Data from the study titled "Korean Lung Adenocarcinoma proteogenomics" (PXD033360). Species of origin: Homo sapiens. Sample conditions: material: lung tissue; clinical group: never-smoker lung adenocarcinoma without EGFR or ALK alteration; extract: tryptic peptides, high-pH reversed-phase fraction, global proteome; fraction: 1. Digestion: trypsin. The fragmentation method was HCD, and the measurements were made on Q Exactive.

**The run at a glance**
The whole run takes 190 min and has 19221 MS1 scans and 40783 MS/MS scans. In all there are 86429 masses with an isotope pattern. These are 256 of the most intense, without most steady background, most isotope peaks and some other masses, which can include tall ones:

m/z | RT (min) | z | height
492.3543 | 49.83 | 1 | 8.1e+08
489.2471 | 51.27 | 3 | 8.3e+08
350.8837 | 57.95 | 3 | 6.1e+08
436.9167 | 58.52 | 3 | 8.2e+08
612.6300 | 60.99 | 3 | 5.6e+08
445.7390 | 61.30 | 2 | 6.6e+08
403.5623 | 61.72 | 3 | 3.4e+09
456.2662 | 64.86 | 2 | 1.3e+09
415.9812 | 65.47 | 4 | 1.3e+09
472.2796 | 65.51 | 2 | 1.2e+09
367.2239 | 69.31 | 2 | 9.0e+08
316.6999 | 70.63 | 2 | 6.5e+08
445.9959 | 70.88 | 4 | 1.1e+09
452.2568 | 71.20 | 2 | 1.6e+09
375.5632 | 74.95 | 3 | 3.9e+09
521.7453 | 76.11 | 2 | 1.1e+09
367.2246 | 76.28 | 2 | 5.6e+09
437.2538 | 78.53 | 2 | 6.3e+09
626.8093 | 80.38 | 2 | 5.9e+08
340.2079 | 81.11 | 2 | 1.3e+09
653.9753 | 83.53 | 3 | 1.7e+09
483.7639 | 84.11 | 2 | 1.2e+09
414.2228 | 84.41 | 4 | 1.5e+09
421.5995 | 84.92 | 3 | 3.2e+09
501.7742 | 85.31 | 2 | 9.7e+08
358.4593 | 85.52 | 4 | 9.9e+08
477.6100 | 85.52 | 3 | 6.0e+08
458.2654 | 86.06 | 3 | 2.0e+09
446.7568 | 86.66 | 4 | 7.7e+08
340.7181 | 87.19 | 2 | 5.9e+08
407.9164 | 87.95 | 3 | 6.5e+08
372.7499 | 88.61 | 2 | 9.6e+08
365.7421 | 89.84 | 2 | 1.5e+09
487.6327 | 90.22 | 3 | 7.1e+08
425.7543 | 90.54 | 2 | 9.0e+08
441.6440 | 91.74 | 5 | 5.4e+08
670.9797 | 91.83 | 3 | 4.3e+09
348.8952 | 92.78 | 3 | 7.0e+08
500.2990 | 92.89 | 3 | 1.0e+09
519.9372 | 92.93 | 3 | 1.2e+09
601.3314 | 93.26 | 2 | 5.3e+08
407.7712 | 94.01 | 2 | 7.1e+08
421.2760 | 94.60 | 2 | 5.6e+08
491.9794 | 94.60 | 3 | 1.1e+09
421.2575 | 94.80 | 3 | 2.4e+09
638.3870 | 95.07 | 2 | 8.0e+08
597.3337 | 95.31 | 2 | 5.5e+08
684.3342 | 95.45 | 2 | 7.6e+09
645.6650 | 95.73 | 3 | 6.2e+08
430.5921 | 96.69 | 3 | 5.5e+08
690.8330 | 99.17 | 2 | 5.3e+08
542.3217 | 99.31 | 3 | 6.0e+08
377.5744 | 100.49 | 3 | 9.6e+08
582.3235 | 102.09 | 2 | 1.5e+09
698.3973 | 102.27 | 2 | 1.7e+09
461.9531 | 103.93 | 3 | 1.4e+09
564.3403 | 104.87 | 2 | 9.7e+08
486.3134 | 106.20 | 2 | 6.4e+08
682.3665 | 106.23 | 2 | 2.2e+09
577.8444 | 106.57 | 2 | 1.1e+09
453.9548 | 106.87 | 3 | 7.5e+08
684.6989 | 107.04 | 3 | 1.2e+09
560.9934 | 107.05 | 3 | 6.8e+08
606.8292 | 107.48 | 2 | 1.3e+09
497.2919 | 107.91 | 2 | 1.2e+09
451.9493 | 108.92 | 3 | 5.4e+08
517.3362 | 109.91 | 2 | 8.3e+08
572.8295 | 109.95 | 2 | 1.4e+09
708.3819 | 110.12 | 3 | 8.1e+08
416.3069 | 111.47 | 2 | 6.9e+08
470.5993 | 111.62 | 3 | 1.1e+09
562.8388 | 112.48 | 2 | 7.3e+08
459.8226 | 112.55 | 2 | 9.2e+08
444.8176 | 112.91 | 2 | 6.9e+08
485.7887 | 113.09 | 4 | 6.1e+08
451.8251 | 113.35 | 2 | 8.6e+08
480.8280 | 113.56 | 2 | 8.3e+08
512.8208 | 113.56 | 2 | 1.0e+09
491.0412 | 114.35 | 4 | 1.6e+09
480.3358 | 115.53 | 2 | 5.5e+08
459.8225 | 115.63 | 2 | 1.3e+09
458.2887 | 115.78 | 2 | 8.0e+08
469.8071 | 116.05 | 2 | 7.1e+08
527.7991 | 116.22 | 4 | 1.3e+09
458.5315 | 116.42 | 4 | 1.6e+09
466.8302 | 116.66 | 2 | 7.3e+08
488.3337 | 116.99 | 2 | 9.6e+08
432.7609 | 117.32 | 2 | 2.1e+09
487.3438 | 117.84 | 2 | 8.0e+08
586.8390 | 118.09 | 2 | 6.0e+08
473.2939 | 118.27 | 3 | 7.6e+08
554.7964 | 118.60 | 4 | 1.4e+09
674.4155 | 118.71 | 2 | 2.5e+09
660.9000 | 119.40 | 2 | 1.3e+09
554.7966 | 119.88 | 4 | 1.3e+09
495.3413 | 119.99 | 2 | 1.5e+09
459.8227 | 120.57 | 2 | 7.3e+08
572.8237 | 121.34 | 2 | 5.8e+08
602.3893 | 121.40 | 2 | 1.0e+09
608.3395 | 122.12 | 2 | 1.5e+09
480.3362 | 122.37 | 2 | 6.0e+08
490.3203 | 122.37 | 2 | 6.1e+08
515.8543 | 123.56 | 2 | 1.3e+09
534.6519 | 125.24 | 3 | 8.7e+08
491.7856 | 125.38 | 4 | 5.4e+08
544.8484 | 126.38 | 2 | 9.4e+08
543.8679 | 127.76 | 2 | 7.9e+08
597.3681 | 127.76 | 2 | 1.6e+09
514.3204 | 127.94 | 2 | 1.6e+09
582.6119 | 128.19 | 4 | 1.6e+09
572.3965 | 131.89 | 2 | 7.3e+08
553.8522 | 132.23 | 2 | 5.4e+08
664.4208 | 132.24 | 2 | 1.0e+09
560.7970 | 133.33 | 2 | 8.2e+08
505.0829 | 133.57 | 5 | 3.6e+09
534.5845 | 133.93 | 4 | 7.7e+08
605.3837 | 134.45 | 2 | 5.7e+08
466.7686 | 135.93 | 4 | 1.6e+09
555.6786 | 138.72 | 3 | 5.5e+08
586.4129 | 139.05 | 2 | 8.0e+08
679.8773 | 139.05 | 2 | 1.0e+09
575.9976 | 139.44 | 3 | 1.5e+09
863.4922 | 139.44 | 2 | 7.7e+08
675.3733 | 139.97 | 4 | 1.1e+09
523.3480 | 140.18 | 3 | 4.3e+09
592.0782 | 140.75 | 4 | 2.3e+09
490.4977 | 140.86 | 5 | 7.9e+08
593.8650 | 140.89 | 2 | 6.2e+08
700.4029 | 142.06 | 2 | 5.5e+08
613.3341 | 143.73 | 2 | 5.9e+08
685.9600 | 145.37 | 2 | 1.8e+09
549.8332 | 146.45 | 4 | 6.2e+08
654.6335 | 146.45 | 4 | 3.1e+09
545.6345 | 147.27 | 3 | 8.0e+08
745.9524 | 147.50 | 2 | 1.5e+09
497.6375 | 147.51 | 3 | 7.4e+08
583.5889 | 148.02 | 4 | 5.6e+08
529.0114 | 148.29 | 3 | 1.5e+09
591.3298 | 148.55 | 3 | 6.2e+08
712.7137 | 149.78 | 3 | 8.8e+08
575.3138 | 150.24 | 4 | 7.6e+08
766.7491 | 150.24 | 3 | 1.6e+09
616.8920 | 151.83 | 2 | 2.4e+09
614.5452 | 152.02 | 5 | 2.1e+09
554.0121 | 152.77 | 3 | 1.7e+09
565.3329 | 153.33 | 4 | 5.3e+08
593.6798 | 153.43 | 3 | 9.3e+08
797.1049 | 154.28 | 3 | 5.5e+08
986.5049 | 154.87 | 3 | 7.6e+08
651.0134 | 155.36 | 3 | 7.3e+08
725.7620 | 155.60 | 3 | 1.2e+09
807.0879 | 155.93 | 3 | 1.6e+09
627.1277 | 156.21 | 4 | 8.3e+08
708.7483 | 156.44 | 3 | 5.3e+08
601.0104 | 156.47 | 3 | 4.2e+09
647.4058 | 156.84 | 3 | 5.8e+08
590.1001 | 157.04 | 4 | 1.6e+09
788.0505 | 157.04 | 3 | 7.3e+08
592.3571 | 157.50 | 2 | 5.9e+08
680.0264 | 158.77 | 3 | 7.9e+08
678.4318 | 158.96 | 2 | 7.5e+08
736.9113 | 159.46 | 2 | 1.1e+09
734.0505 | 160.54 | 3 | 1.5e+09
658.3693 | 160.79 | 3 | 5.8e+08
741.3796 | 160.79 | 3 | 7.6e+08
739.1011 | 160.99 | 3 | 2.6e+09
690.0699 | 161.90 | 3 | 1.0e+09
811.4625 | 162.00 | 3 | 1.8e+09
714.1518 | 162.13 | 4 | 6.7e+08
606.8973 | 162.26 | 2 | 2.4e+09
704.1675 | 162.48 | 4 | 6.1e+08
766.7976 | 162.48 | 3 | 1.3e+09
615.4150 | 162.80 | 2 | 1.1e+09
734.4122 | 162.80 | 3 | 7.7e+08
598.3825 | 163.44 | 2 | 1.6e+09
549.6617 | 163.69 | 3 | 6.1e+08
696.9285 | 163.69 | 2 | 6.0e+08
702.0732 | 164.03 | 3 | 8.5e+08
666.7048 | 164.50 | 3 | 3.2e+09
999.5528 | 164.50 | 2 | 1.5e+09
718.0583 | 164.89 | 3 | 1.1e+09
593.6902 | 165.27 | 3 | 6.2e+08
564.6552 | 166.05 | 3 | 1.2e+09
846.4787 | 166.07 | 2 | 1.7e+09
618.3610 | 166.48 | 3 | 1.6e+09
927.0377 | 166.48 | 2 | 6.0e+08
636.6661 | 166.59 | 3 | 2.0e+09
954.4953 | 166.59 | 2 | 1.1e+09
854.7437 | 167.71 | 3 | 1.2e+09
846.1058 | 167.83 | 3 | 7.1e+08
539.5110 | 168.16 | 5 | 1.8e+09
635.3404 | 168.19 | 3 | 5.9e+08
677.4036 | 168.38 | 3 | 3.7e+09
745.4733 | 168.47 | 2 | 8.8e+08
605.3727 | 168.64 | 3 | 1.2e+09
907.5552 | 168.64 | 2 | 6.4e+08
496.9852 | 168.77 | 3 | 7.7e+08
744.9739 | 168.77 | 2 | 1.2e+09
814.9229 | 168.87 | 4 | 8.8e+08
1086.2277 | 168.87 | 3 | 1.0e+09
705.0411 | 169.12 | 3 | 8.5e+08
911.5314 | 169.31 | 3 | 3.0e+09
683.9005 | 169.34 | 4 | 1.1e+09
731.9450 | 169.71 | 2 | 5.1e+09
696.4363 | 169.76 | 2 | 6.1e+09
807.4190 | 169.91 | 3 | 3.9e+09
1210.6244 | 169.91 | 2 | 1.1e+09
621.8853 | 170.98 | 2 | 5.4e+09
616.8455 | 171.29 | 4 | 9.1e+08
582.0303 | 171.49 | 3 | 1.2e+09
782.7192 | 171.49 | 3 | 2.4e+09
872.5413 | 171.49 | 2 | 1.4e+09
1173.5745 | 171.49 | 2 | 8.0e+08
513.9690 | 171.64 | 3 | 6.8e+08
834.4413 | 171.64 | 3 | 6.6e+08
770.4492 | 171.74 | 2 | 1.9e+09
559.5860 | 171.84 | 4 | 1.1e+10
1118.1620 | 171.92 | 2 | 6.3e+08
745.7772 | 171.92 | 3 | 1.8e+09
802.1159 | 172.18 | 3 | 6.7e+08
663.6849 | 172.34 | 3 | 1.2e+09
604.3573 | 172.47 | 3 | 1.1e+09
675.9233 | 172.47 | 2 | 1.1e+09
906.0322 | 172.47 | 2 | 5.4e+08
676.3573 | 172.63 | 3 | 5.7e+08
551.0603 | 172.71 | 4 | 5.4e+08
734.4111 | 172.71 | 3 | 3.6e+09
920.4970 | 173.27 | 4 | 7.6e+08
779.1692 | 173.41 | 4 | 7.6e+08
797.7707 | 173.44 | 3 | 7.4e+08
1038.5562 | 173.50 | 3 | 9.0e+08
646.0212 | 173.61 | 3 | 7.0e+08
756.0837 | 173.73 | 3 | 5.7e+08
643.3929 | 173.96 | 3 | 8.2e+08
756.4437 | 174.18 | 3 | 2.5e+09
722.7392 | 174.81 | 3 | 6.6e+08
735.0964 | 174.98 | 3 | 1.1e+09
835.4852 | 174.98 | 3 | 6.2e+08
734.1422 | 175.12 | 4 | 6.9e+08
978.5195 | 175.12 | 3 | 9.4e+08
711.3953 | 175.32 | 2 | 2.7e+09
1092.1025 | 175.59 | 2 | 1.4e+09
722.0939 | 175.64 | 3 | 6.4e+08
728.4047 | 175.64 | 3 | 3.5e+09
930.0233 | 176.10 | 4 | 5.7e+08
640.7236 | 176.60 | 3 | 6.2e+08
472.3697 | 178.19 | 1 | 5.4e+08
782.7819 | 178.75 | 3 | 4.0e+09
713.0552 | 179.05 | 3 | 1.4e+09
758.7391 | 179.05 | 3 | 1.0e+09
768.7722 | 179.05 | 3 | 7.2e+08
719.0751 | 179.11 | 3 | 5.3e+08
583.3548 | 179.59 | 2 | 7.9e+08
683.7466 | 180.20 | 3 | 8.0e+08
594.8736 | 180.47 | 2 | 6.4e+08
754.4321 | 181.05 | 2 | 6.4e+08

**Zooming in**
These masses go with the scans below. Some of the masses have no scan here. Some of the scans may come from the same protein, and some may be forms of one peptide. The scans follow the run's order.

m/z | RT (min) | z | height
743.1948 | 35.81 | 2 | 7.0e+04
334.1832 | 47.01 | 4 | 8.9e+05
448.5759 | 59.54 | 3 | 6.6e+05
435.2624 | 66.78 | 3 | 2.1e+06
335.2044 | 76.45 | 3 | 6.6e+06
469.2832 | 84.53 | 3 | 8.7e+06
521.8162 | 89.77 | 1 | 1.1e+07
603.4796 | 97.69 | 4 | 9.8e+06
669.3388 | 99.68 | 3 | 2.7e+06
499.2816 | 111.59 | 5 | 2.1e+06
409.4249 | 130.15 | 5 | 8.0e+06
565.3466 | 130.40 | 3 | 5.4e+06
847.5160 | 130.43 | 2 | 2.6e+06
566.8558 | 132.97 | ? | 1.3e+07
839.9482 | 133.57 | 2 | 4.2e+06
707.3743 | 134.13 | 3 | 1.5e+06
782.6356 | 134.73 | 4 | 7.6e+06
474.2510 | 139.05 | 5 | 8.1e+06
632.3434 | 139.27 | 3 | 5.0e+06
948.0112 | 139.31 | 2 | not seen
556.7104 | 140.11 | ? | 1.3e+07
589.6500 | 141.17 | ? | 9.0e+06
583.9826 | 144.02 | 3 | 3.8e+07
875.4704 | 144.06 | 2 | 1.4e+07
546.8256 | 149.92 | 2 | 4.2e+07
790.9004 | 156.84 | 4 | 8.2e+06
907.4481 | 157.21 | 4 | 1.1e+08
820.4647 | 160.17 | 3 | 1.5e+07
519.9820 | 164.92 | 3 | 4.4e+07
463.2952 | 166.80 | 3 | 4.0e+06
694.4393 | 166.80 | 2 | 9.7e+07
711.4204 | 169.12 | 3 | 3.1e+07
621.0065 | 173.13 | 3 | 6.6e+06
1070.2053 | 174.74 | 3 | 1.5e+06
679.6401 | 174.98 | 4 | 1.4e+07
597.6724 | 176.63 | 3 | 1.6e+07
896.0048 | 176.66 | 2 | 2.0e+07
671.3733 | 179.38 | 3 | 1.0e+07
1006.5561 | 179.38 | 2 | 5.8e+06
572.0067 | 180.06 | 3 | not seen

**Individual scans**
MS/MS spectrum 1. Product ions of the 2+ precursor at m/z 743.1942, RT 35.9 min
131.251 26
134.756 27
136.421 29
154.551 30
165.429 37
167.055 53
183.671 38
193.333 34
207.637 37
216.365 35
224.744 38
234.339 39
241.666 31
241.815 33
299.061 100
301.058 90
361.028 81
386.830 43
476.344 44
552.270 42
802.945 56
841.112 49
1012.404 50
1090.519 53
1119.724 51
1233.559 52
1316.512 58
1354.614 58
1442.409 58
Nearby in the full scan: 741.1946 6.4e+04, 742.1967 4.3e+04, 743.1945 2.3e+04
Fragment matches: nothing assigned
Candidates: unknown

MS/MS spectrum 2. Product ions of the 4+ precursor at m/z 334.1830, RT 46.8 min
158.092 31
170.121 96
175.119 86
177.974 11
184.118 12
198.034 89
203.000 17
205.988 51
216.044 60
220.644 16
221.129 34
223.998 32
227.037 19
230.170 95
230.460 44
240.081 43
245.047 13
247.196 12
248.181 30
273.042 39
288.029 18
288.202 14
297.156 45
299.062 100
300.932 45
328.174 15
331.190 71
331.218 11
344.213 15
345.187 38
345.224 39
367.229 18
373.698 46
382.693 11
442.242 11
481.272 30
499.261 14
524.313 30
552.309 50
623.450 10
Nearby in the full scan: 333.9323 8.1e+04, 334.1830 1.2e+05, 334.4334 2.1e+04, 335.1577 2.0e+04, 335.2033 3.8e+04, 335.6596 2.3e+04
Fragment matches:
ion	m/z
y1	175.119
y2	288.202
y3	345.224
b1	367.229
b1^2+	184.118
b2	481.272
b3	552.309
b4^2+	345.187
b4^3+	230.460
b5^2+	373.698
y1-NH3	158.092
y4-NH3	442.242
y5-NH3	499.261
y8-NH3^2+	382.693
a3	524.313
whole tag	230.170
Candidates: {"[TMT6plex]-HNAHGAGNGLR via the M+1 peak": "99%"}
Source protein: Protein phosphatase 1B (PPM1B, O75688)

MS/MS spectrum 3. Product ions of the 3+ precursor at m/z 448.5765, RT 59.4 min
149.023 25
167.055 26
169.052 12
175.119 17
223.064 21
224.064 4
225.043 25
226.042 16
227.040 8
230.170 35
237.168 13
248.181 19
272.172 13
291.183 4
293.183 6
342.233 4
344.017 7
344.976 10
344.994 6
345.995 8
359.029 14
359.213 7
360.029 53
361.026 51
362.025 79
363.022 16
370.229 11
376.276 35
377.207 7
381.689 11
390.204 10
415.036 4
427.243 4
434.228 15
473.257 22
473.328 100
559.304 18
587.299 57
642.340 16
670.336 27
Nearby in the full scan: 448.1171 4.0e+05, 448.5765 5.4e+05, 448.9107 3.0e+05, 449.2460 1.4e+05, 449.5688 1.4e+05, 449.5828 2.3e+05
Fragment matches:
ion	m/z
y1	376.276
y2	473.328
y2^2+	237.168
b1	359.213
b2	473.257
b3	587.299
b4-CH4SO	670.336
a3	559.304
precursor-CH4SO^3+	427.243
whole tag	230.170
Candidates: {"[TMT6plex]-ENNM[Oxidation]HPK[TMT6plex]": "95%"}
Source protein: RAB7A-interacting MON1-CCZ1 complex subunit 1 (RIMOC1, A6NDU8)

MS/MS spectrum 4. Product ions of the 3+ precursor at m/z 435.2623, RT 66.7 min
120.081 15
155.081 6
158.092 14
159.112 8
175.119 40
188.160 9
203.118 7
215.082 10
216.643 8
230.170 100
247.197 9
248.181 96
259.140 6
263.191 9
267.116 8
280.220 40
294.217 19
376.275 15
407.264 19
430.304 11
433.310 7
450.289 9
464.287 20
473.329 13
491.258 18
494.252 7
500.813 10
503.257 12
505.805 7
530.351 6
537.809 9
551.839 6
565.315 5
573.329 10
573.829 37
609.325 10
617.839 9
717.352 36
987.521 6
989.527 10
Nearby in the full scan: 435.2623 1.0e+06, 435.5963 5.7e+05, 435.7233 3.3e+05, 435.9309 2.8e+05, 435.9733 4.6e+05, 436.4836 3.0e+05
Fragment matches:
ion	m/z
y1	175.119
y4	491.258
y6	717.352
b1^2+	294.217
b3^2+	407.264
b4^2+	464.287
y1-NH3	158.092
y2-NH3	259.140
b5-H2O^2+	505.805
whole tag	230.170
Candidates: {"[TMT6plex]-K[TMT6plex]PENTTR": "95%"}
Source protein: CKLF-like MARVEL transmembrane domain-containing protein 6 (CMTM6, Q9NX76)

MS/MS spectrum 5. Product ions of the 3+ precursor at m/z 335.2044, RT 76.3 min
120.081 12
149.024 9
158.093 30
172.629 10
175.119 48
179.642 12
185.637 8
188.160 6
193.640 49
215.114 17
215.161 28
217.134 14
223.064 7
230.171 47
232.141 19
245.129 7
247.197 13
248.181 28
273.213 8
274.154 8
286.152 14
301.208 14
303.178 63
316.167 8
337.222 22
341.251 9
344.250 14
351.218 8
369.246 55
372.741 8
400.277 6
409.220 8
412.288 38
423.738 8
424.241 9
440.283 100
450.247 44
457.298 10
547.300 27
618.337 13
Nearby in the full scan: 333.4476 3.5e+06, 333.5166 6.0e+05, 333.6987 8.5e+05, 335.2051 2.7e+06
Fragment matches:
ion	m/z
y1	175.119
y2	232.141
y3	303.178
y4	450.247
y5	547.300
y5^2+	274.154
y6	618.337
b1^2+	193.640
b4^2+	351.218
y1-NH3	158.093
y2-NH3	215.114
y3-NH3	286.152
b2-NH3	440.283
int PF-CO	217.134
int PF	245.129
int APF	316.167
F immonium	120.081
whole tag	230.171
Candidates: {"[TMT6plex]-RAPFAGR": "99%"}
Source protein: Exosome complex component MTR3 (EXOSC6, Q5RKV6)

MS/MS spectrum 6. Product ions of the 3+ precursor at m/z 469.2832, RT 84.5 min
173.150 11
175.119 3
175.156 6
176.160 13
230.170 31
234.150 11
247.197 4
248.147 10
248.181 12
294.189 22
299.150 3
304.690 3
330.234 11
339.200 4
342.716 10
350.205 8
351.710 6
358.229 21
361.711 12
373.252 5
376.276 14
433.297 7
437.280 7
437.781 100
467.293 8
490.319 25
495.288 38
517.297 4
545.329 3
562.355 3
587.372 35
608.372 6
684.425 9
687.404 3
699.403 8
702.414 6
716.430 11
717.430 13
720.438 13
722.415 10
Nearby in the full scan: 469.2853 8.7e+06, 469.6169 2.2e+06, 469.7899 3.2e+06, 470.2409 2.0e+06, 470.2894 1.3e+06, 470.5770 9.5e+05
Fragment matches:
ion	m/z
y1	376.276
y2	433.297
y3	490.319
y4	587.372
y4^2+	294.189
y5	684.425
y5^2+	342.716
b1	358.229
b2	495.288
b2^2+	248.147
b3	608.372
b3^2+	304.690
b4	722.415
b4^2+	361.711
a1	330.234
a2	467.293
whole tag	230.170
Candidates: {"[TMT6plex]-QHLNPPGGK[TMT6plex]": "99%"}
Source protein: Jupiter microtubule associated homolog 2 (JPT2, Q9H910)

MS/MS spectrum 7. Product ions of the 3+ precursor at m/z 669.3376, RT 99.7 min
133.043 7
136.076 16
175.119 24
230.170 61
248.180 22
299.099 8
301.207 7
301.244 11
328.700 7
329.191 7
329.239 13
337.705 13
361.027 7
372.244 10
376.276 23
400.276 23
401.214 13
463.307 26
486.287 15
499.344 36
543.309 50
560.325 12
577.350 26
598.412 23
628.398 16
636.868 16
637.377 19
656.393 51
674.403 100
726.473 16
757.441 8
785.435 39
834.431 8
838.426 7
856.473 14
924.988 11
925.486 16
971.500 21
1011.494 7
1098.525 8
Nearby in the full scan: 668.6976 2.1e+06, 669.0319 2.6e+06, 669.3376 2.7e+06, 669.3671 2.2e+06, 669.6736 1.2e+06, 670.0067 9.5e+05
Fragment matches:
ion	m/z
y1	376.276
y2	463.307
y3	577.350
y4	674.403
y4^2+	337.705
y5	834.431
b1	301.207
b2	372.244
b3	486.287
b4	543.309
b5	656.393
b6	785.435
b7	856.473
b8	971.500
y3-NH3	560.325
y4-H2O^2+	328.700
y4-NH3^2+	329.191
a5	628.398
a6	757.441
C(cam) immonium	133.043
whole tag	230.170
Candidates: {"[TMT6plex]-AANGLEADNSC[Carbamidomethyl]PNSK[TMT6plex]": "99%"}
Source protein: Leucine zipper protein 1 (LUZP1, Q86V48)
Another precursor seems to contribute: [TMT6plex]-VAVVQYSGTGQQRPER (3+), giving y1 175.119, b2 400.276, y3 401.214, b3 499.344, b4 598.412, b5 726.473

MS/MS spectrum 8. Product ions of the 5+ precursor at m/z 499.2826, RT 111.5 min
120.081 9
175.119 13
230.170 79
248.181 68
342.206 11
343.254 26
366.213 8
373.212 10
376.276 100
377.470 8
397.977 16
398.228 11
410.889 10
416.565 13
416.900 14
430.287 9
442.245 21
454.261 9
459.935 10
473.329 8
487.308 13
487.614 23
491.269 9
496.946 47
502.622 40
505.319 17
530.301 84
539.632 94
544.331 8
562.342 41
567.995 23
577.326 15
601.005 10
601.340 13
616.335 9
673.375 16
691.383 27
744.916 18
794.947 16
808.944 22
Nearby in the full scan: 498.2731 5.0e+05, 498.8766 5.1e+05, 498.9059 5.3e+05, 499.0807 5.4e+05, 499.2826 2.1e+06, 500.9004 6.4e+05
Fragment matches:
ion	m/z
y1	376.276
y2	505.319
y3	562.342
y4	691.383
b4^2+	342.206
b6^2+	442.245
b9^3+	416.565
b10^3+	454.261
b11^2+	744.916
b11^3+	496.946
b12^2+	808.944
b12^3+	539.632
b13^3+	577.326
b14^3+	601.005
y2-H2O	487.308
y3-H2O	544.331
y4-H2O	673.375
whole tag	230.170
b9^3+ iso1	416.900
b14^3+ iso1	601.340
Candidates: {"[TMT6plex]-RPAEAEAHRIQQIAEGEK[TMT6plex] via the M+1 peak": "99%"}
Source protein: Flotillin-2 (FLOT2, Q14254)

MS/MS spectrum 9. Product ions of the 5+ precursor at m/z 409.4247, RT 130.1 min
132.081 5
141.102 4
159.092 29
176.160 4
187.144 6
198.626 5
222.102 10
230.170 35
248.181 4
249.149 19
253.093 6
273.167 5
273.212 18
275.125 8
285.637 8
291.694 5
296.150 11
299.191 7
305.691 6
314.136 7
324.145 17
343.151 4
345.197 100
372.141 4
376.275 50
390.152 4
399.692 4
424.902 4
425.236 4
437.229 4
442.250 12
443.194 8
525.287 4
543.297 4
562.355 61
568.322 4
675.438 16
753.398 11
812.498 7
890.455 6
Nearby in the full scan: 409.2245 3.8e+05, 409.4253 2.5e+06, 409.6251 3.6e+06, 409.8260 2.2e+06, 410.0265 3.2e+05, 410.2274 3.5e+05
Fragment matches:
ion	m/z
y1	376.275
y2	562.355
y3	675.438
y4	812.498
y6^2+	568.322
y7^3+	424.902
b1	345.197
b2	442.250
b3	543.297
y2-NH3^2+	273.167
b3-H2O	525.287
b5-H2O	753.398
b6-H2O	890.455
int DH	253.093
int HH	275.125
int HW-CO	296.150
int HW	324.145
int DHH	390.152
int WHL	437.229
W immonium	159.092
whole tag	230.170
y7^3+ iso1	425.236
Candidates: {"[TMT6plex]-DPTLDHHWHLWK[TMT6plex]": "99%"}
Source protein: Cathepsin S (CTSS, P25774)

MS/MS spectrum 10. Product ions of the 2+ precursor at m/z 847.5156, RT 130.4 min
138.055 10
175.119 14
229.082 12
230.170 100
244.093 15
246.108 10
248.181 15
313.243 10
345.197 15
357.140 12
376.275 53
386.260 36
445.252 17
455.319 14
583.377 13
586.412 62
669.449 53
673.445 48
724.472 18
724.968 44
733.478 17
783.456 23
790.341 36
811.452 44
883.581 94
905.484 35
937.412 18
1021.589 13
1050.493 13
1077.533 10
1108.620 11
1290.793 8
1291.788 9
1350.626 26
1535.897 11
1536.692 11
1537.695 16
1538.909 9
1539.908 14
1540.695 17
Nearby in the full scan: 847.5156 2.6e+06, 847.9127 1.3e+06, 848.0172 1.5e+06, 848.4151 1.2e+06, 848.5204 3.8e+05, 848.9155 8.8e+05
Fragment matches:
ion	m/z
y1	376.275
y3	586.412
y4	673.445
y6	883.581
y8^2+	669.449
y9^2+	733.478
b2	229.082
b3	357.140
b5	811.452
b7	1021.589
b8	1108.620
y9-H2O^2+	724.472
y9-NH3^2+	724.968
a5	783.456
int DQ	244.093
int PK[TMT6plex]	455.319
int QPK[TMT6plex]	583.377
whole tag	230.170
Candidates: {"[Acetyl]-ADQPK[TMT6plex]PISPLK[TMT6plex]": "99%"}
Source protein: Mitochondrial carnitine/acylcarnitine carrier protein (SLC25A20, O43772)

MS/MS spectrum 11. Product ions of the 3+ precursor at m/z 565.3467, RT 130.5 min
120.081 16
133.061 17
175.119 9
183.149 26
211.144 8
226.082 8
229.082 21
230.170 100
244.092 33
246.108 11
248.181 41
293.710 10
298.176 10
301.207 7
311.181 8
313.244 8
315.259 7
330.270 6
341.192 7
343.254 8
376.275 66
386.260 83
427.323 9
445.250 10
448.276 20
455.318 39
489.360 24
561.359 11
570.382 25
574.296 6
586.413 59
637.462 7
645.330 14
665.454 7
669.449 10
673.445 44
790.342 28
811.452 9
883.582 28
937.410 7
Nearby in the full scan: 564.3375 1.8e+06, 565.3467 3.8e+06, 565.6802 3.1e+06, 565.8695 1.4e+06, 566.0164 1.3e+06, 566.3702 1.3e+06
Same neutral mass as scan 10, at another charge and at about the same time. The peaks in common include that scan's b2, b5, y1, y3, y4, y6 and y8^2+.
Fragment matches:
ion	m/z
y1	376.275
y2	489.360
y3	586.413
y3^2+	293.710
y4	673.445
y6	883.582
y8^2+	669.449
b2	229.082
b5	811.452
int PIS	298.176
int PK[TMT6plex]PI	665.454
whole tag	230.170
Candidates: {"[Acetyl]-ADQPK[TMT6plex]PISPLK[TMT6plex]": "99%"}
Source protein: Mitochondrial carnitine/acylcarnitine carrier protein (SLC25A20, O43772)

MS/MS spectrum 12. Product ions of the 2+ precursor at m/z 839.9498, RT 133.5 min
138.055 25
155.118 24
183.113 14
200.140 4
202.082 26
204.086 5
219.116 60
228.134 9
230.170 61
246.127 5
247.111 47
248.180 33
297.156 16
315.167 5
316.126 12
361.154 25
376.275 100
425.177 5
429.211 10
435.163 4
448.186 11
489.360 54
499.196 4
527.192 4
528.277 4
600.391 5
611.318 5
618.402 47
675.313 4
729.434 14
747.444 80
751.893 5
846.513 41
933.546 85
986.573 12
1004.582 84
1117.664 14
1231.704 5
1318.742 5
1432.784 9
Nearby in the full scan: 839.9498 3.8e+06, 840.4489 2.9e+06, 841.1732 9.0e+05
Fragment matches:
ion	m/z
y1	376.275
y2	489.360
y3	618.402
y4	747.444
y5	846.513
y6	933.546
y7	1004.582
y8	1117.664
y9	1231.704
y10	1318.742
y11	1432.784
b2	247.111
b3	361.154
b4	448.186
b6	675.313
y3-H2O	600.391
y4-H2O	729.434
y7-H2O	986.573
b2-CH4SO	183.113
b3-CH4SO	297.156
b6-CH4SO	611.318
a2	219.116
int NL-CO	200.140
int NS	202.082
int NL	228.134
int SNL	315.167
int NSN	316.126
int NSNL	429.211
whole tag	230.170
Candidates: {"M[Oxidation]VNSNLASVEELK[TMT6plex]": "99%"}
Source protein: Pyruvate dehydrogenase E1 component subunit alpha, somatic form, mitochondrial (PDHA1, P08559)

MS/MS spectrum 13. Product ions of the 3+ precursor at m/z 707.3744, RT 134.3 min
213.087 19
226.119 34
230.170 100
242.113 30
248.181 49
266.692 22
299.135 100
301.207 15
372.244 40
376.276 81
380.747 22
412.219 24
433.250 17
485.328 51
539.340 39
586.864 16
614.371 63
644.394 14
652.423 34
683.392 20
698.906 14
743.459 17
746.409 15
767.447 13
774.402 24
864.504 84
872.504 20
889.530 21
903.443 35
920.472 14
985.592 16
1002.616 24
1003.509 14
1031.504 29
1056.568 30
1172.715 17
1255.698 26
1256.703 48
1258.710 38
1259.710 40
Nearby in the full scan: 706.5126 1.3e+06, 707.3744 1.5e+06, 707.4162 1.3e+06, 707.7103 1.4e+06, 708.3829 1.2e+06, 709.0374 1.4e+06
Fragment matches:
ion	m/z
y1	376.276
y2	539.340
y3	652.423
y4	767.447
y5	864.504
b1	301.207
b2	372.244
b3	485.328
b4	614.371
b5	774.402
b6	903.443
b7	1031.504
a5	746.409
a7	1003.509
whole tag	230.170
Candidates: {"[TMT6plex]-AAIEC[Carbamidomethyl]EQPQPDLYK[TMT6plex]": "99%"}
Source protein: Phospholipid-transporting ATPase IG (ATP11C, Q8NB49)

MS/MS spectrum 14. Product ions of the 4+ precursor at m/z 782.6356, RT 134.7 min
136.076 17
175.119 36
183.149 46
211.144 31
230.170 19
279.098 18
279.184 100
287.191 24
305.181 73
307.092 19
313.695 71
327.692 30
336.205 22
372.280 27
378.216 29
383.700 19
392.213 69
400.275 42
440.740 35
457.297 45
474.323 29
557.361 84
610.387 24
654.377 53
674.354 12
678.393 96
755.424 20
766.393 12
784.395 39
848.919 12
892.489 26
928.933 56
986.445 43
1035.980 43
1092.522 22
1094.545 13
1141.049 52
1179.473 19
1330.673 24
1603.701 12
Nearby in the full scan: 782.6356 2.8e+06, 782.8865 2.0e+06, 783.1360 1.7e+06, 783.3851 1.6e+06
Fragment matches:
ion	m/z
y1	175.119
y5	678.393
y7	892.489
y9	1094.545
y11^2+	674.354
y13^2+	784.395
y14^2+	848.919
y15^2+	928.933
y16^2+	986.445
y17^2+	1035.980
y18^2+	1092.522
y19^2+	1141.049
b1	287.191
b2	400.275
b3	457.297
y11-NH3	1330.673
b5-CH4SO	654.377
a2	372.280
int PL-CO	183.149
int PL	211.144
Y immonium	136.076
whole tag	230.170
Candidates: {"[TMT6plex]-GIGM[Oxidation]NEPLVDC[Carbamidomethyl]EGYPRSDVDLYQVR": "90%"}
Source protein: 26S proteasome non-ATPase regulatory subunit 9 (PSMD9, O00233)

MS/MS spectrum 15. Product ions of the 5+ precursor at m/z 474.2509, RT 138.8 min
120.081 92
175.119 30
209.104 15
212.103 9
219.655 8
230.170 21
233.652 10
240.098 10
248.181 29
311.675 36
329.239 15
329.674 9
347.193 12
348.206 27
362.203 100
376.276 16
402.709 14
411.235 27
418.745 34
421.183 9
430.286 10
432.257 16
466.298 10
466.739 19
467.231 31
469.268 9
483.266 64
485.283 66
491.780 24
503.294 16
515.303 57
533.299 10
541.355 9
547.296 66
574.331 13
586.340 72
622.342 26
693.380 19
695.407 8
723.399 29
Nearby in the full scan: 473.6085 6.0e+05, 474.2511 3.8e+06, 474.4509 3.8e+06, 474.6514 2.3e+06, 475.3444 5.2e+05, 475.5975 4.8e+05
Fragment matches:
ion	m/z
y1	175.119
b3	515.303
b4	586.340
b5	723.399
b5^2+	362.203
b6^2+	418.745
b7^2+	483.266
b8^2+	547.296
y5-CH4SO	485.283
y6-CH4SO	622.342
y7-CH4SO	693.380
a5	695.407
int AH	209.104
F immonium	120.081
whole tag	230.170
Candidates: {"[TMT6plex]-GLDAHLEQIFQEAHGM[Oxidation]VAR": "90%"}
Source protein: Spectrin beta chain, erythrocytic (SPTB, P11277)

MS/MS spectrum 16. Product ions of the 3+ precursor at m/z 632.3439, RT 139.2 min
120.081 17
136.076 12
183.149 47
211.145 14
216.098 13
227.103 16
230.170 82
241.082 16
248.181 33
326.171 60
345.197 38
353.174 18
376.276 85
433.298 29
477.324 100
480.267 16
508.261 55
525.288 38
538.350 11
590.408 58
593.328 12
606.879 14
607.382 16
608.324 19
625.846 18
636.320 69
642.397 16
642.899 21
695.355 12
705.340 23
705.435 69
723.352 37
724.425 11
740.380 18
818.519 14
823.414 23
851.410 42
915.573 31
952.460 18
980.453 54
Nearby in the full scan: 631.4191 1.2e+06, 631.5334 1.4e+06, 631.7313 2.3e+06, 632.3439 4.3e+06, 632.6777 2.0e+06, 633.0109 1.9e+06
Fragment matches:
ion	m/z
y1	376.276
y2	477.324
y3	590.408
y4	705.435
y5	818.519
y6	915.573
b1	345.197
b2	508.261
b3	636.320
b4	723.352
b5	851.410
b6	980.453
b4-H2O	705.340
a2	480.267
a3	608.324
a4	695.355
a5	823.414
a6	952.460
int PL-CO	183.149
int PL	211.145
int QS	216.098
int EP	227.103
int PLD	326.171
Y immonium	136.076
whole tag	230.170
Candidates: {"[TMT6plex]-DYQSQEPLDLTK[TMT6plex]": "99%"}
Source protein: Cordon-bleu protein-like 1 (COBLL1, Q53SF7)

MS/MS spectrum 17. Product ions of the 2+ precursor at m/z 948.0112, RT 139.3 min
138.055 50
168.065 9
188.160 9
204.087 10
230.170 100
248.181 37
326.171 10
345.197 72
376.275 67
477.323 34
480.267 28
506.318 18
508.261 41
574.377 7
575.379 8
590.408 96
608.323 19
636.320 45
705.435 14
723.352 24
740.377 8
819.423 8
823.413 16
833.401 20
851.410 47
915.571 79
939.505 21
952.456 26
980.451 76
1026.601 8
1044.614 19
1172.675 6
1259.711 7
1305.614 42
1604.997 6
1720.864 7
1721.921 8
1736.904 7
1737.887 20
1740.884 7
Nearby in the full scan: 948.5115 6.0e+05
The same neutral mass as scan 16, at another charge and at about the same time. The peaks in common include that scan's b4, b5, b6, y1, y2, y3, y4 and y6.
Fragment matches:
ion	m/z
y1	376.275
y2	477.323
y3	590.408
y4	705.435
y6	915.571
y7	1044.614
y8	1172.675
y9	1259.711
b1	345.197
b2	508.261
b3	636.320
b4	723.352
b5	851.410
b6	980.451
b9	1305.614
y7-H2O	1026.601
b5-H2O	833.401
a2	480.267
a3	608.323
a5	823.413
a6	952.456
precursor-NH3^2+	939.505
int PLD	326.171
whole tag	230.170
Candidates: {"[TMT6plex]-DYQSQEPLDLTK[TMT6plex]": "99%"}
Source protein: Cordon-bleu protein-like 1 (COBLL1, Q53SF7)

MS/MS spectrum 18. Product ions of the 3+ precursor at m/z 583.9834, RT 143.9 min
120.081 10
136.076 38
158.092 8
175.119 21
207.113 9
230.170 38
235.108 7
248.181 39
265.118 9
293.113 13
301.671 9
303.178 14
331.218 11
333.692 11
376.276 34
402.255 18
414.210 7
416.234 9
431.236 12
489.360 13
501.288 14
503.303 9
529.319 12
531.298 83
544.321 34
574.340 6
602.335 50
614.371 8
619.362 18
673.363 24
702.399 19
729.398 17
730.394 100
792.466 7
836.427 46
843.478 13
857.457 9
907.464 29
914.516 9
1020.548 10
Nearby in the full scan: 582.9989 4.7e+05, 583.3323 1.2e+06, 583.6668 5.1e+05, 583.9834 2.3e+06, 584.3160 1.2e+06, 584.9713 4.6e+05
Fragment matches:
ion	m/z
y1	175.119
y3	303.178
y4	431.236
y5	544.321
y6	673.363
y7	836.427
y8	907.464
y9	1020.548
b1	331.218
b2	402.255
b3	531.298
b4	602.335
b5	730.394
b6	843.478
b7	914.516
y1-NH3	158.092
y4-NH3	414.210
a3	503.303
a4	574.340
a5	702.399
int AY-CO	207.113
int AY	235.108
int YE-CO	265.118
int YE	293.113
Y immonium	136.076
whole tag	230.170
Candidates: {"[TMT6plex]-TAEAQLAYELQGAR": "99%"}
Source protein: Flotillin-2 (FLOT2, Q14254)

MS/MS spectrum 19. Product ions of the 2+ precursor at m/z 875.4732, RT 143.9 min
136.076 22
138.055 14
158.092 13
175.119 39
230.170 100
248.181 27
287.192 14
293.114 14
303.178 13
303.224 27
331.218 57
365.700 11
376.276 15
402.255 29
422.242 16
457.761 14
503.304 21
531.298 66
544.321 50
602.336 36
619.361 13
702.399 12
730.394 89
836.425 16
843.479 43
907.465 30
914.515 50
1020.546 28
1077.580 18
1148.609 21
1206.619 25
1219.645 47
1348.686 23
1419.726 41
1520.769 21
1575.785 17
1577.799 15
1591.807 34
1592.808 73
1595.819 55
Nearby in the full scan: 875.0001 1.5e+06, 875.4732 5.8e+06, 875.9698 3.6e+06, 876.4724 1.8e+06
Same neutral mass as scan 18, in a different charge state and at about the same time. Shared peaks include scan 18's b6, b7, y1, y3, y5, y7, y8 and y9.
Fragment matches:
ion	m/z
y1	175.119
y3	303.178
y5	544.321
y7	836.425
y8	907.465
y9	1020.546
y10	1148.609
y11	1219.645
y12	1348.686
y13	1419.726
b1	331.218
b2	402.255
b3	531.298
b4	602.336
b5	730.394
b6	843.479
b7	914.515
b8	1077.580
b9	1206.619
y1-NH3	158.092
a1	303.224
a3	503.304
a5	702.399
int YE	293.114
Y immonium	136.076
whole tag	230.170
Candidates: {"[TMT6plex]-TAEAQLAYELQGAR": "99%"}
Source protein: Flotillin-2 (FLOT2, Q14254)

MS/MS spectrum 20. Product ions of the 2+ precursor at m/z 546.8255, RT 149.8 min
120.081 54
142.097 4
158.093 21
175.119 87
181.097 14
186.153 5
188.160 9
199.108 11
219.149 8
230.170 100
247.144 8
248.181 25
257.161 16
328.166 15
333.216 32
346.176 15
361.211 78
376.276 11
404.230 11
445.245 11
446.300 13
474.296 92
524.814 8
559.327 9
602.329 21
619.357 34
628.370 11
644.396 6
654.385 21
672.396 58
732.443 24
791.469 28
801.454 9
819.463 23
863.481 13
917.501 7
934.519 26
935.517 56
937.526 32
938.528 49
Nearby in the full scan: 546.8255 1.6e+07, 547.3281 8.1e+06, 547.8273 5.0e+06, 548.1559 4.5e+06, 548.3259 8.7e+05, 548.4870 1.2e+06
Fragment matches:
ion	m/z
y1	175.119
y5	619.357
y6	732.443
b1	361.211
b2	474.296
b4	672.396
b5	819.463
y1-NH3	158.093
y2-NH3	257.161
y3-NH3	404.230
y5-NH3	602.329
b4-H2O	654.385
b5-H2O	801.454
a1	333.216
a2	446.300
a5	791.469
int PT-H2O	181.097
int PT	199.108
int FV-CO	219.149
int FV	247.144
int PTF-H2O	328.166
int PTF	346.176
int PTFV	445.245
F immonium	120.081
whole tag	230.170
Candidates: {"[TMT6plex]-MLPTFVR": "99%"}
Source protein: Hexokinase-1 (HK1, P19367) (or a close relative)

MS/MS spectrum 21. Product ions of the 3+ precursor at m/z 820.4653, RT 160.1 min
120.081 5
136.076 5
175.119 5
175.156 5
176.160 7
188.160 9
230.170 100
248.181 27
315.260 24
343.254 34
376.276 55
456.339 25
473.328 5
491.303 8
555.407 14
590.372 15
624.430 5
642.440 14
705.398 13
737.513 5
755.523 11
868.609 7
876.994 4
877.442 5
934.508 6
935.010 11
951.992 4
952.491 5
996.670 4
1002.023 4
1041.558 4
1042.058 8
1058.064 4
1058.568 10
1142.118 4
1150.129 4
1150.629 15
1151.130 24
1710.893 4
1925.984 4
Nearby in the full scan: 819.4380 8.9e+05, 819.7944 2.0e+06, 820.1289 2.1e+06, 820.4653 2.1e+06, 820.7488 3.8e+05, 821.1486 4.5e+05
Fragment matches:
ion	m/z
y1	376.276
y2	491.303
y3	590.372
y4	705.398
y6	877.442
y15^2+	951.992
y17^2+	1058.064
b1	343.254
b2	456.339
b3	555.407
b4	642.440
b5	755.523
b6	868.609
b7	996.670
b14^2+	876.994
b15^2+	934.508
b17^2+	1041.558
b4-H2O	624.430
b5-H2O	737.513
a1	315.260
whole tag	230.170
b15^2+ iso1	935.010
y15^2+ iso1	952.491
b17^2+ iso1	1042.058
y17^2+ iso1	1058.568
Candidates: {"[TMT6plex]-ILVSLLQANRNEGDDVDK[TMT6plex] via the M+2 peak": "99%"}
Source protein: Annexin A13 (ANXA13, P27216)

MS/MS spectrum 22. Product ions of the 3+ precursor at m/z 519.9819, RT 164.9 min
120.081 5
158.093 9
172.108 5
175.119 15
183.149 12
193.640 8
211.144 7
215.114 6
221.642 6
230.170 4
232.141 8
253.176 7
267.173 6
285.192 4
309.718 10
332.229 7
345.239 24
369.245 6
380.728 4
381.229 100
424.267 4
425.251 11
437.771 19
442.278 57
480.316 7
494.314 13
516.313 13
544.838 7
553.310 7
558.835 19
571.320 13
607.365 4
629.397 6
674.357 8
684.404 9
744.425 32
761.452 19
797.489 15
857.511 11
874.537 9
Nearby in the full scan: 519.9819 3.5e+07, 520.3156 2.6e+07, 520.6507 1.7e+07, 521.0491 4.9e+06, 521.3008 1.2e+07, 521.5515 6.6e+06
Fragment matches:
ion	m/z
y1	175.119
y2	232.141
y4	442.278
y4^2+	221.642
y5	571.320
y6	684.404
y7	797.489
b1^2+	193.640
b2^2+	267.173
b4	761.452
b4^2+	381.229
b5	874.537
b5^2+	437.771
b6^2+	494.314
b7^2+	558.835
b8^2+	607.365
y1-NH3	158.093
y2-NH3	215.114
y4-H2O	424.267
y4-NH3	425.251
y5-H2O	553.310
b2-NH3	516.313
b3-NH3	629.397
b4-NH3	744.425
b5-NH3	857.511
int PL-CO	183.149
int PL	211.144
F immonium	120.081
whole tag	230.170
Candidates: {"[TMT6plex]-RFLDLLEPLGR": "99%"}
Source protein: Spectrin beta chain, erythrocytic (SPTB, P11277)

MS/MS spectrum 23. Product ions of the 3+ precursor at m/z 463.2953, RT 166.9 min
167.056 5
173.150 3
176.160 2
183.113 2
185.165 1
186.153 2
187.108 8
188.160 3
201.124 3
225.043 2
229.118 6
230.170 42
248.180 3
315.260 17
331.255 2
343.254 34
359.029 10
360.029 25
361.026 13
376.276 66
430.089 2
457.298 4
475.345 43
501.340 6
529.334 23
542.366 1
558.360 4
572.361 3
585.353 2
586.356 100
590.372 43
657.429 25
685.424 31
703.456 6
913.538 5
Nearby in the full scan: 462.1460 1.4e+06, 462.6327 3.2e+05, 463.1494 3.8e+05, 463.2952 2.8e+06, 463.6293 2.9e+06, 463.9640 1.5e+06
Fragment matches:
ion	m/z
y1	376.276
y2	475.345
y3	590.372
y4	703.456
b1	343.254
b2	529.334
b3	586.356
b4	685.424
b6	913.538
y3-H2O	572.361
a1	315.260
a2	501.340
a3	558.360
a4	657.429
int ID-CO	201.124
int ID	229.118
whole tag	230.170
Candidates: {"[TMT6plex]-LWGVIDVK[TMT6plex]": "99%"}
Source protein: Cysteine and histidine-rich domain-containing protein 1 (CHORDC1, Q9UHD1)

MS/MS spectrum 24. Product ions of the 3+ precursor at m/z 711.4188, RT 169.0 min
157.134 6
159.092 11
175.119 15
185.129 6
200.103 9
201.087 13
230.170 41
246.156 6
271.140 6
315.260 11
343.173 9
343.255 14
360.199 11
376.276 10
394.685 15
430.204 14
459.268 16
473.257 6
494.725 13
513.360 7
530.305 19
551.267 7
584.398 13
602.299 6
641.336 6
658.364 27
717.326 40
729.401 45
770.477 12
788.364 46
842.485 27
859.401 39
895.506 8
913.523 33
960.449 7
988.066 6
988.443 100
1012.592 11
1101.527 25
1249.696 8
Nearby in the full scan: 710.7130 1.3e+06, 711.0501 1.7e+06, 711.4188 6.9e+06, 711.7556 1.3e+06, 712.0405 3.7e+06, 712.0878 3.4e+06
Fragment matches:
ion	m/z
y1	376.276
y9	1249.696
y14^2+	895.506
b1	343.255
b3	513.360
b4	584.398
b5	770.477
a1	315.260
W immonium	159.092
whole tag	230.170
Candidates: {"[TMT6plex]-ILGAWLAEETSSLRK[TMT6plex]": "90%"}
Source protein: Neurochondrin (NCDN, Q9UBB6)

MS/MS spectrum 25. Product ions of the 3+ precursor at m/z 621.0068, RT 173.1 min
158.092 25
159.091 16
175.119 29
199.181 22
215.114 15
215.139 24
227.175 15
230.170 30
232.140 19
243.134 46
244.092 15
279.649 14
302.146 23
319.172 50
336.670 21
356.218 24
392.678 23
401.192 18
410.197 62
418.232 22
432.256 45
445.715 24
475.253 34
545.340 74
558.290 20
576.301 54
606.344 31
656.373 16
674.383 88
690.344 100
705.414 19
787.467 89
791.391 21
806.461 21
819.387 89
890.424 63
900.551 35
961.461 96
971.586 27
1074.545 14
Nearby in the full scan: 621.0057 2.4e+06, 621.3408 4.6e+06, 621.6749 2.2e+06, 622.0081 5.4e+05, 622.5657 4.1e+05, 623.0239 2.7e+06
Fragment matches:
ion	m/z
y1	175.119
y2	232.140
y3	319.172
y4	432.256
y5	545.340
y6	674.383
y7	787.467
y8	900.551
y9	971.586
b2	418.232
b3	475.253
b4	576.301
b5	690.344
b6	819.387
b7	890.424
b8	961.461
b9	1074.545
y1-NH3	158.092
y2-NH3	215.114
y3-NH3	302.146
y6-H2O	656.373
b4-H2O	558.290
a6	791.391
int II-CO	199.181
int IE-CO	215.139
int II	227.175
int IE	243.134
int NE	244.092
int IIE	356.218
whole tag	230.170
Candidates: {"[TMT6plex]-GMGTNEAAIIEILSGR": "99%"}
Source protein: Annexin A13 (ANXA13, P27216)

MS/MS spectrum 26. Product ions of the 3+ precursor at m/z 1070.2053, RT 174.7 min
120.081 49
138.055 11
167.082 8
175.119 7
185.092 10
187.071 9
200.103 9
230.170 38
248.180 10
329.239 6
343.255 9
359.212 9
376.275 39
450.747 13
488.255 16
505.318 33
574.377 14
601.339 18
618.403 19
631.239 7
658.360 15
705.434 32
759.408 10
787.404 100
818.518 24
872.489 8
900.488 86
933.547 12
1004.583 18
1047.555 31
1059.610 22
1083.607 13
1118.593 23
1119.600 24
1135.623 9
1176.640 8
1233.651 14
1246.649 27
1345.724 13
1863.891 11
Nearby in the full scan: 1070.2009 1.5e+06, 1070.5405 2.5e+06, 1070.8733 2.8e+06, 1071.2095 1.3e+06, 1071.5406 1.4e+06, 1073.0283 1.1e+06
Fragment matches:
ion	m/z
y1	376.275
y2	505.318
y3	618.403
y4	705.434
y5	818.518
y6	933.547
y7	1004.583
y8	1119.600
y9	1176.640
y10	1233.651
y16	1863.891
b1	359.212
b2	488.255
b3	601.339
b4	658.360
b5	787.404
b6	900.488
b7	1047.555
b8	1118.593
b9	1246.649
b10	1345.724
a5	759.408
a6	872.489
int PS-H2O	167.082
int PS	185.092
int GE	187.071
int AQ	200.103
int PSMGEE	631.239
F immonium	120.081
whole tag	230.170
Candidates: {"[TMT6plex]-EELGELFAQVPSMGEEGGDADLSIEK[TMT6plex]": "99%"}
Source protein: Spectrin beta chain, erythrocytic (SPTB, P11277)

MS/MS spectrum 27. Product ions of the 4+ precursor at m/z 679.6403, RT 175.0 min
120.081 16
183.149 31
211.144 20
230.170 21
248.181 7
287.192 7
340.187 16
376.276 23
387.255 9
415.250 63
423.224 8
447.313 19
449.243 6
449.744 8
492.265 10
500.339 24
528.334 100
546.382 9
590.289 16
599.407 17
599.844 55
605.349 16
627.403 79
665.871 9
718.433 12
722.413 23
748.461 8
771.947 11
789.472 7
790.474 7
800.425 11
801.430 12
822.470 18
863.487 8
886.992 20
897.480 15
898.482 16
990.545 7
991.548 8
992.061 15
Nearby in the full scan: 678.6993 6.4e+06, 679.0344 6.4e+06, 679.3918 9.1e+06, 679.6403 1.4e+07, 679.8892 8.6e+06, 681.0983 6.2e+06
Fragment matches: nothing assigned
Candidates: none found
Some peaks fit a peptide that may have been co-isolated: [TMT6plex]-FDLLASNFPPLPGSSSR (3+), giving b2 492.265, y6 590.289, b3 605.349, b4 718.433, b5 789.472, y8 800.425, y9 897.480, b7 990.545

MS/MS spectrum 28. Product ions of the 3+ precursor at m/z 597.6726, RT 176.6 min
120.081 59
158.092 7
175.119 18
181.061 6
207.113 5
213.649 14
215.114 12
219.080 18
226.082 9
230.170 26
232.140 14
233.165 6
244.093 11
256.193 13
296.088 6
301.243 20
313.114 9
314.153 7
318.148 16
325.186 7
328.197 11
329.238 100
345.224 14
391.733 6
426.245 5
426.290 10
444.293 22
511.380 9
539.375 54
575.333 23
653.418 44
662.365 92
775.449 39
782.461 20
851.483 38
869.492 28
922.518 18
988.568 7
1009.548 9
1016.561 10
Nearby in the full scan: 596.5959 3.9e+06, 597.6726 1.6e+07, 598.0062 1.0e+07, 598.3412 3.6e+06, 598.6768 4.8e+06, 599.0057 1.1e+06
Fragment matches:
ion	m/z
y1	175.119
y2	232.140
y3	345.224
y4	444.293
y5	575.333
y6	662.365
y7	775.449
y8	922.518
y9	1009.548
b1	329.238
b2	426.290
b3	539.375
b4	653.418
b5	782.461
b6	869.492
b7	1016.561
y1-NH3	158.092
y2-NH3	215.114
y3-NH3	328.197
b6-H2O	851.483
a1	301.243
a3	511.380
a7	988.568
int SM	219.080
int NE-H2O	226.082
int NE	244.093
int SMV	318.148
int PIN	325.186
F immonium	120.081
whole tag	230.170
Candidates: {"[TMT6plex]-VPINESFISMVIGR": "99%"}
Source protein: WASH complex subunit 5 (WASHC5, Q12768)

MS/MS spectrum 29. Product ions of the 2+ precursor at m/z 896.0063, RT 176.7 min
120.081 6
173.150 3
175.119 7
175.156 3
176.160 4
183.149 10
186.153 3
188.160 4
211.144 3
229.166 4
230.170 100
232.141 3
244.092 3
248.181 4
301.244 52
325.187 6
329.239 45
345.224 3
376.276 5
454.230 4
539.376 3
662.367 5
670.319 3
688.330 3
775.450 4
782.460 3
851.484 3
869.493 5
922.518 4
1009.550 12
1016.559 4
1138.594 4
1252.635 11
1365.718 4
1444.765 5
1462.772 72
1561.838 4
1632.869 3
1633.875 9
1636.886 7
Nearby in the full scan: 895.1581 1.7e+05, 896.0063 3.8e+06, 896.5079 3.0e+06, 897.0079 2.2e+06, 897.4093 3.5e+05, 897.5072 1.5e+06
Same neutral mass as scan 28, in a different charge state and at about the same time. The peaks in common include that scan's b7, y1, y2, y3, y6, y7, y8 and y9.
Fragment matches:
ion	m/z
y1	175.119
y2	232.141
y3	345.224
y6	662.367
y7	775.450
y8	922.518
y9	1009.550
y10	1138.594
y11	1252.635
y12	1365.718
y13	1462.772
b1	329.239
b3	539.376
b5	782.460
b6	869.493
b7	1016.559
y13-H2O	1444.765
b6-H2O	851.484
a1	301.244
int PI-CO	183.149
int PI	211.144
int NE	244.092
int PIN	325.187
int PINE	454.230
int PINESF	688.330
F immonium	120.081
whole tag	230.170
Candidates: {"[TMT6plex]-VPINESFISMVIGR": "99%"}
Source protein: WASH complex subunit 5 (WASHC5, Q12768)

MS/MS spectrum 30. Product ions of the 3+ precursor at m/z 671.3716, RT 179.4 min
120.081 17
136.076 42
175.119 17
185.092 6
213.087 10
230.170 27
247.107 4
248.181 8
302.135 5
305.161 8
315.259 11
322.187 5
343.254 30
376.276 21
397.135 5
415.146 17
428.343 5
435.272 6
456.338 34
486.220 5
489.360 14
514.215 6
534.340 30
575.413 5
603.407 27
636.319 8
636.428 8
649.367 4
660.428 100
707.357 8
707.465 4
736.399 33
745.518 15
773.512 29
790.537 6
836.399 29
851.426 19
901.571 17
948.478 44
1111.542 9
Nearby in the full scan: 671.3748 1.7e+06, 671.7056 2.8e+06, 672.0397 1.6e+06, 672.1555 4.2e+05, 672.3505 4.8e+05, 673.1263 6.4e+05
Fragment matches:
ion	m/z
y1	175.119
y2	322.187
y3	435.272
y4	534.340
y5	649.367
y6	736.399
y7	851.426
y8	948.478
y9	1111.542
b1	343.254
b2	456.338
b3	603.407
b4	660.428
b5	773.512
b6	901.571
y2-NH3	305.161
a1	315.259
a2	428.343
a3	575.413
a5	745.518
int PD-CO	185.092
int PD	213.087
int SDV	302.135
int PDSD	415.146
int PDSDV	514.215
F immonium	120.081
Y immonium	136.076
whole tag	230.170
Candidates: {"[TMT6plex]-LLFGIQYPDSDVLFR": "99%"}
Source protein: Cytochrome P450 7B1 (CYP7B1, O75881)

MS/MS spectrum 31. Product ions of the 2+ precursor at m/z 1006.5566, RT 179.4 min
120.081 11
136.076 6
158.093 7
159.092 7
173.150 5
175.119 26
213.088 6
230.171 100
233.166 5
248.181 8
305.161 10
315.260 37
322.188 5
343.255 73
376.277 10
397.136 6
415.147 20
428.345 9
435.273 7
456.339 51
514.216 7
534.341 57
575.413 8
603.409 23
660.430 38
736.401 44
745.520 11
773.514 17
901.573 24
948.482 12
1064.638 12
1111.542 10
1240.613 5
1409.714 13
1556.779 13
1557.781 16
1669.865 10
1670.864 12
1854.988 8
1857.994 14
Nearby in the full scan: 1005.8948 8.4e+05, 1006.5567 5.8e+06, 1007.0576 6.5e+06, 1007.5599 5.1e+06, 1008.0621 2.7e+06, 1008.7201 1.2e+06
Same neutral mass as scan 30, at another charge and at about the same time. Recurring here: scan 30's b6, y1, y2, y3, y4, y6, y8 and y9.
Fragment matches:
ion	m/z
y1	175.119
y2	322.188
y3	435.273
y4	534.341
y6	736.401
y8	948.482
y9	1111.542
y12	1409.714
y13	1556.779
y14	1669.865
b1	343.255
b2	456.339
b3	603.409
b4	660.430
b5	773.514
b6	901.573
b7	1064.638
y1-NH3	158.093
y2-NH3	305.161
a1	315.260
a2	428.345
a3	575.413
a5	745.520
int PD	213.088
int PDSD	415.147
int PDSDV	514.216
F immonium	120.081
Y immonium	136.076
whole tag	230.171
y13 iso1	1557.781
y14 iso1	1670.864
Candidates: {"[TMT6plex]-LLFGIQYPDSDVLFR": "99%"}
Source protein: Cytochrome P450 7B1 (CYP7B1, O75881)

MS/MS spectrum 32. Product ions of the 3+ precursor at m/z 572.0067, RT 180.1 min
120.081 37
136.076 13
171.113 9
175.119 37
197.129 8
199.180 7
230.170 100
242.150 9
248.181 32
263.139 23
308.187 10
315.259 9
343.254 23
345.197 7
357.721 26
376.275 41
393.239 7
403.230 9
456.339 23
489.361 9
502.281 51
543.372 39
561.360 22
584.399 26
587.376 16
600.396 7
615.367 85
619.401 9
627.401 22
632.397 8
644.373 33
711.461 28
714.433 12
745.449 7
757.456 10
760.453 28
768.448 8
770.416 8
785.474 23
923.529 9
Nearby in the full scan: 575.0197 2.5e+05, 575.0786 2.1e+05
Fragment matches:
ion	m/z
y1	175.119
y3	403.230
y6	644.373
y7	757.456
b3	502.281
b4	615.367
b5	714.433
b6	785.474
b6-NH3	768.448
a4	587.376
int VAA	242.150
whole tag	230.170
Candidates: {"[TMT6plex]-SANLVAATLGAILN[Deamidated]R": "98%"}
Source protein: Hexokinase-1 (HK1, P19367)

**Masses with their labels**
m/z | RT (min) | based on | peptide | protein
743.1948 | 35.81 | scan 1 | no label | -
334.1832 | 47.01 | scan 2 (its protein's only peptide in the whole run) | [TMT6plex]-HNAHGAGNGLR via the M+1 peak | PPM1B (rests on one peptide)
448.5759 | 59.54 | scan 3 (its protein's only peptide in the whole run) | [TMT6plex]-ENNM[Oxidation]HPK[TMT6plex] | RIMOC1 (rests on one peptide)
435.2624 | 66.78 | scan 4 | [TMT6plex]-K[TMT6plex]PENTTR | CMTM6
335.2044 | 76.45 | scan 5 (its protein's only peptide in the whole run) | [TMT6plex]-RAPFAGR | EXOSC6 (rests on one peptide)
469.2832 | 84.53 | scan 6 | [TMT6plex]-QHLNPPGGK[TMT6plex] | JPT2
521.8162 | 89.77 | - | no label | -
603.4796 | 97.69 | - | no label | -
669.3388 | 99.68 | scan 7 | [TMT6plex]-AANGLEADNSC[Carbamidomethyl]PNSK[TMT6plex] | LUZP1
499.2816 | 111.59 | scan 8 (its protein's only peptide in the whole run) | [TMT6plex]-RPAEAEAHRIQQIAEGEK[TMT6plex] via the M+1 peak | FLOT2 (rests on one peptide)
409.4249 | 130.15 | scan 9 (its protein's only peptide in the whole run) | [TMT6plex]-DPTLDHHWHLWK[TMT6plex] | CTSS (rests on one peptide)
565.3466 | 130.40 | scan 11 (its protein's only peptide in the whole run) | [Acetyl]-ADQPK[TMT6plex]PISPLK[TMT6plex] | SLC25A20 (rests on one peptide)
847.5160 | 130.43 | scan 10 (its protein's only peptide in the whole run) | [Acetyl]-ADQPK[TMT6plex]PISPLK[TMT6plex] | SLC25A20 (rests on one peptide)
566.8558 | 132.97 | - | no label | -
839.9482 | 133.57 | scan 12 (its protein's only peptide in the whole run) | M[Oxidation]VNSNLASVEELK[TMT6plex] | PDHA1 (rests on one peptide)
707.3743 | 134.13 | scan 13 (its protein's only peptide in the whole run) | [TMT6plex]-AAIEC[Carbamidomethyl]EQPQPDLYK[TMT6plex] | ATP11C (rests on one peptide)
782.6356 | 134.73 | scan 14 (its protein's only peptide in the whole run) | [TMT6plex]-GIGM[Oxidation]NEPLVDC[Carbamidomethyl]EGYPRSDVDLYQVR | PSMD9 (rests on one peptide)
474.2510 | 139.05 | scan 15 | [TMT6plex]-GLDAHLEQIFQEAHGM[Oxidation]VAR | SPTB
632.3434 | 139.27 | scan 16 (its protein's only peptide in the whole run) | [TMT6plex]-DYQSQEPLDLTK[TMT6plex] | COBLL1 (rests on one peptide)
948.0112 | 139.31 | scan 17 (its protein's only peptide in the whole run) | [TMT6plex]-DYQSQEPLDLTK[TMT6plex] | COBLL1 (rests on one peptide)
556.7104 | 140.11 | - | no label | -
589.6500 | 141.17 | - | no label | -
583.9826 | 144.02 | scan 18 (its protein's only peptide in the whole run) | [TMT6plex]-TAEAQLAYELQGAR | FLOT2 (rests on one peptide)
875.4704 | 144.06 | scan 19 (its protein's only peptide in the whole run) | [TMT6plex]-TAEAQLAYELQGAR | FLOT2 (rests on one peptide)
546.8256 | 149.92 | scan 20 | [TMT6plex]-MLPTFVR | HK1 (or a close relative)
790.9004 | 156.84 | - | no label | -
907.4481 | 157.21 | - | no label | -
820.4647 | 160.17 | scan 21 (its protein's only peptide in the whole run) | [TMT6plex]-ILVSLLQANRNEGDDVDK[TMT6plex] via the M+2 peak | ANXA13 (rests on one peptide)
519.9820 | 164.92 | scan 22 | [TMT6plex]-RFLDLLEPLGR | SPTB
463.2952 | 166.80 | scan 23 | [TMT6plex]-LWGVIDVK[TMT6plex] | CHORDC1
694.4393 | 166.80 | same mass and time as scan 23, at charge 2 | [TMT6plex]-LWGVIDVK[TMT6plex] | CHORDC1
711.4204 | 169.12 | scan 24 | [TMT6plex]-ILGAWLAEETSSLRK[TMT6plex] | NCDN
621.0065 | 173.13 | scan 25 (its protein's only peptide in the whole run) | [TMT6plex]-GMGTNEAAIIEILSGR | ANXA13 (rests on one peptide)
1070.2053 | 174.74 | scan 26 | [TMT6plex]-EELGELFAQVPSMGEEGGDADLSIEK[TMT6plex] | SPTB
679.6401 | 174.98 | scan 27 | no label | -
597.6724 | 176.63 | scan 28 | [TMT6plex]-VPINESFISMVIGR | WASHC5
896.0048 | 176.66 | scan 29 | [TMT6plex]-VPINESFISMVIGR | WASHC5
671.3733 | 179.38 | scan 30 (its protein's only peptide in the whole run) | [TMT6plex]-LLFGIQYPDSDVLFR | CYP7B1 (rests on one peptide)
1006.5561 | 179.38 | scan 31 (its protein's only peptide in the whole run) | [TMT6plex]-LLFGIQYPDSDVLFR | CYP7B1 (rests on one peptide)
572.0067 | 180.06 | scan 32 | [TMT6plex]-SANLVAATLGAILN[Deamidated]R | HK1

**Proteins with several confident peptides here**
- Scans 8, 18 and 19: 2 peptides of Flotillin-2 (FLOT2, Q14254). These scans cover residues 234-247 and 288-305 of its 428 residues.
- Scans 15, 22 and 26: 3 peptides of Spectrin beta chain, erythrocytic (SPTB, P11277). These scans cover residues 688-706 and 1433-1469 of its 2137 residues.
- Scans 20 and 32: 2 peptides of Hexokinase-1 (HK1, P19367). These scans cover residues 63-69 and 382-396 of its 917 residues. 1 of the peptides could also come from a close relative.
- Scans 21 and 25: 2 peptides of Annexin A13 (ANXA13, P27216). These scans cover residues 29-44 and 151-168 of its 316 residues.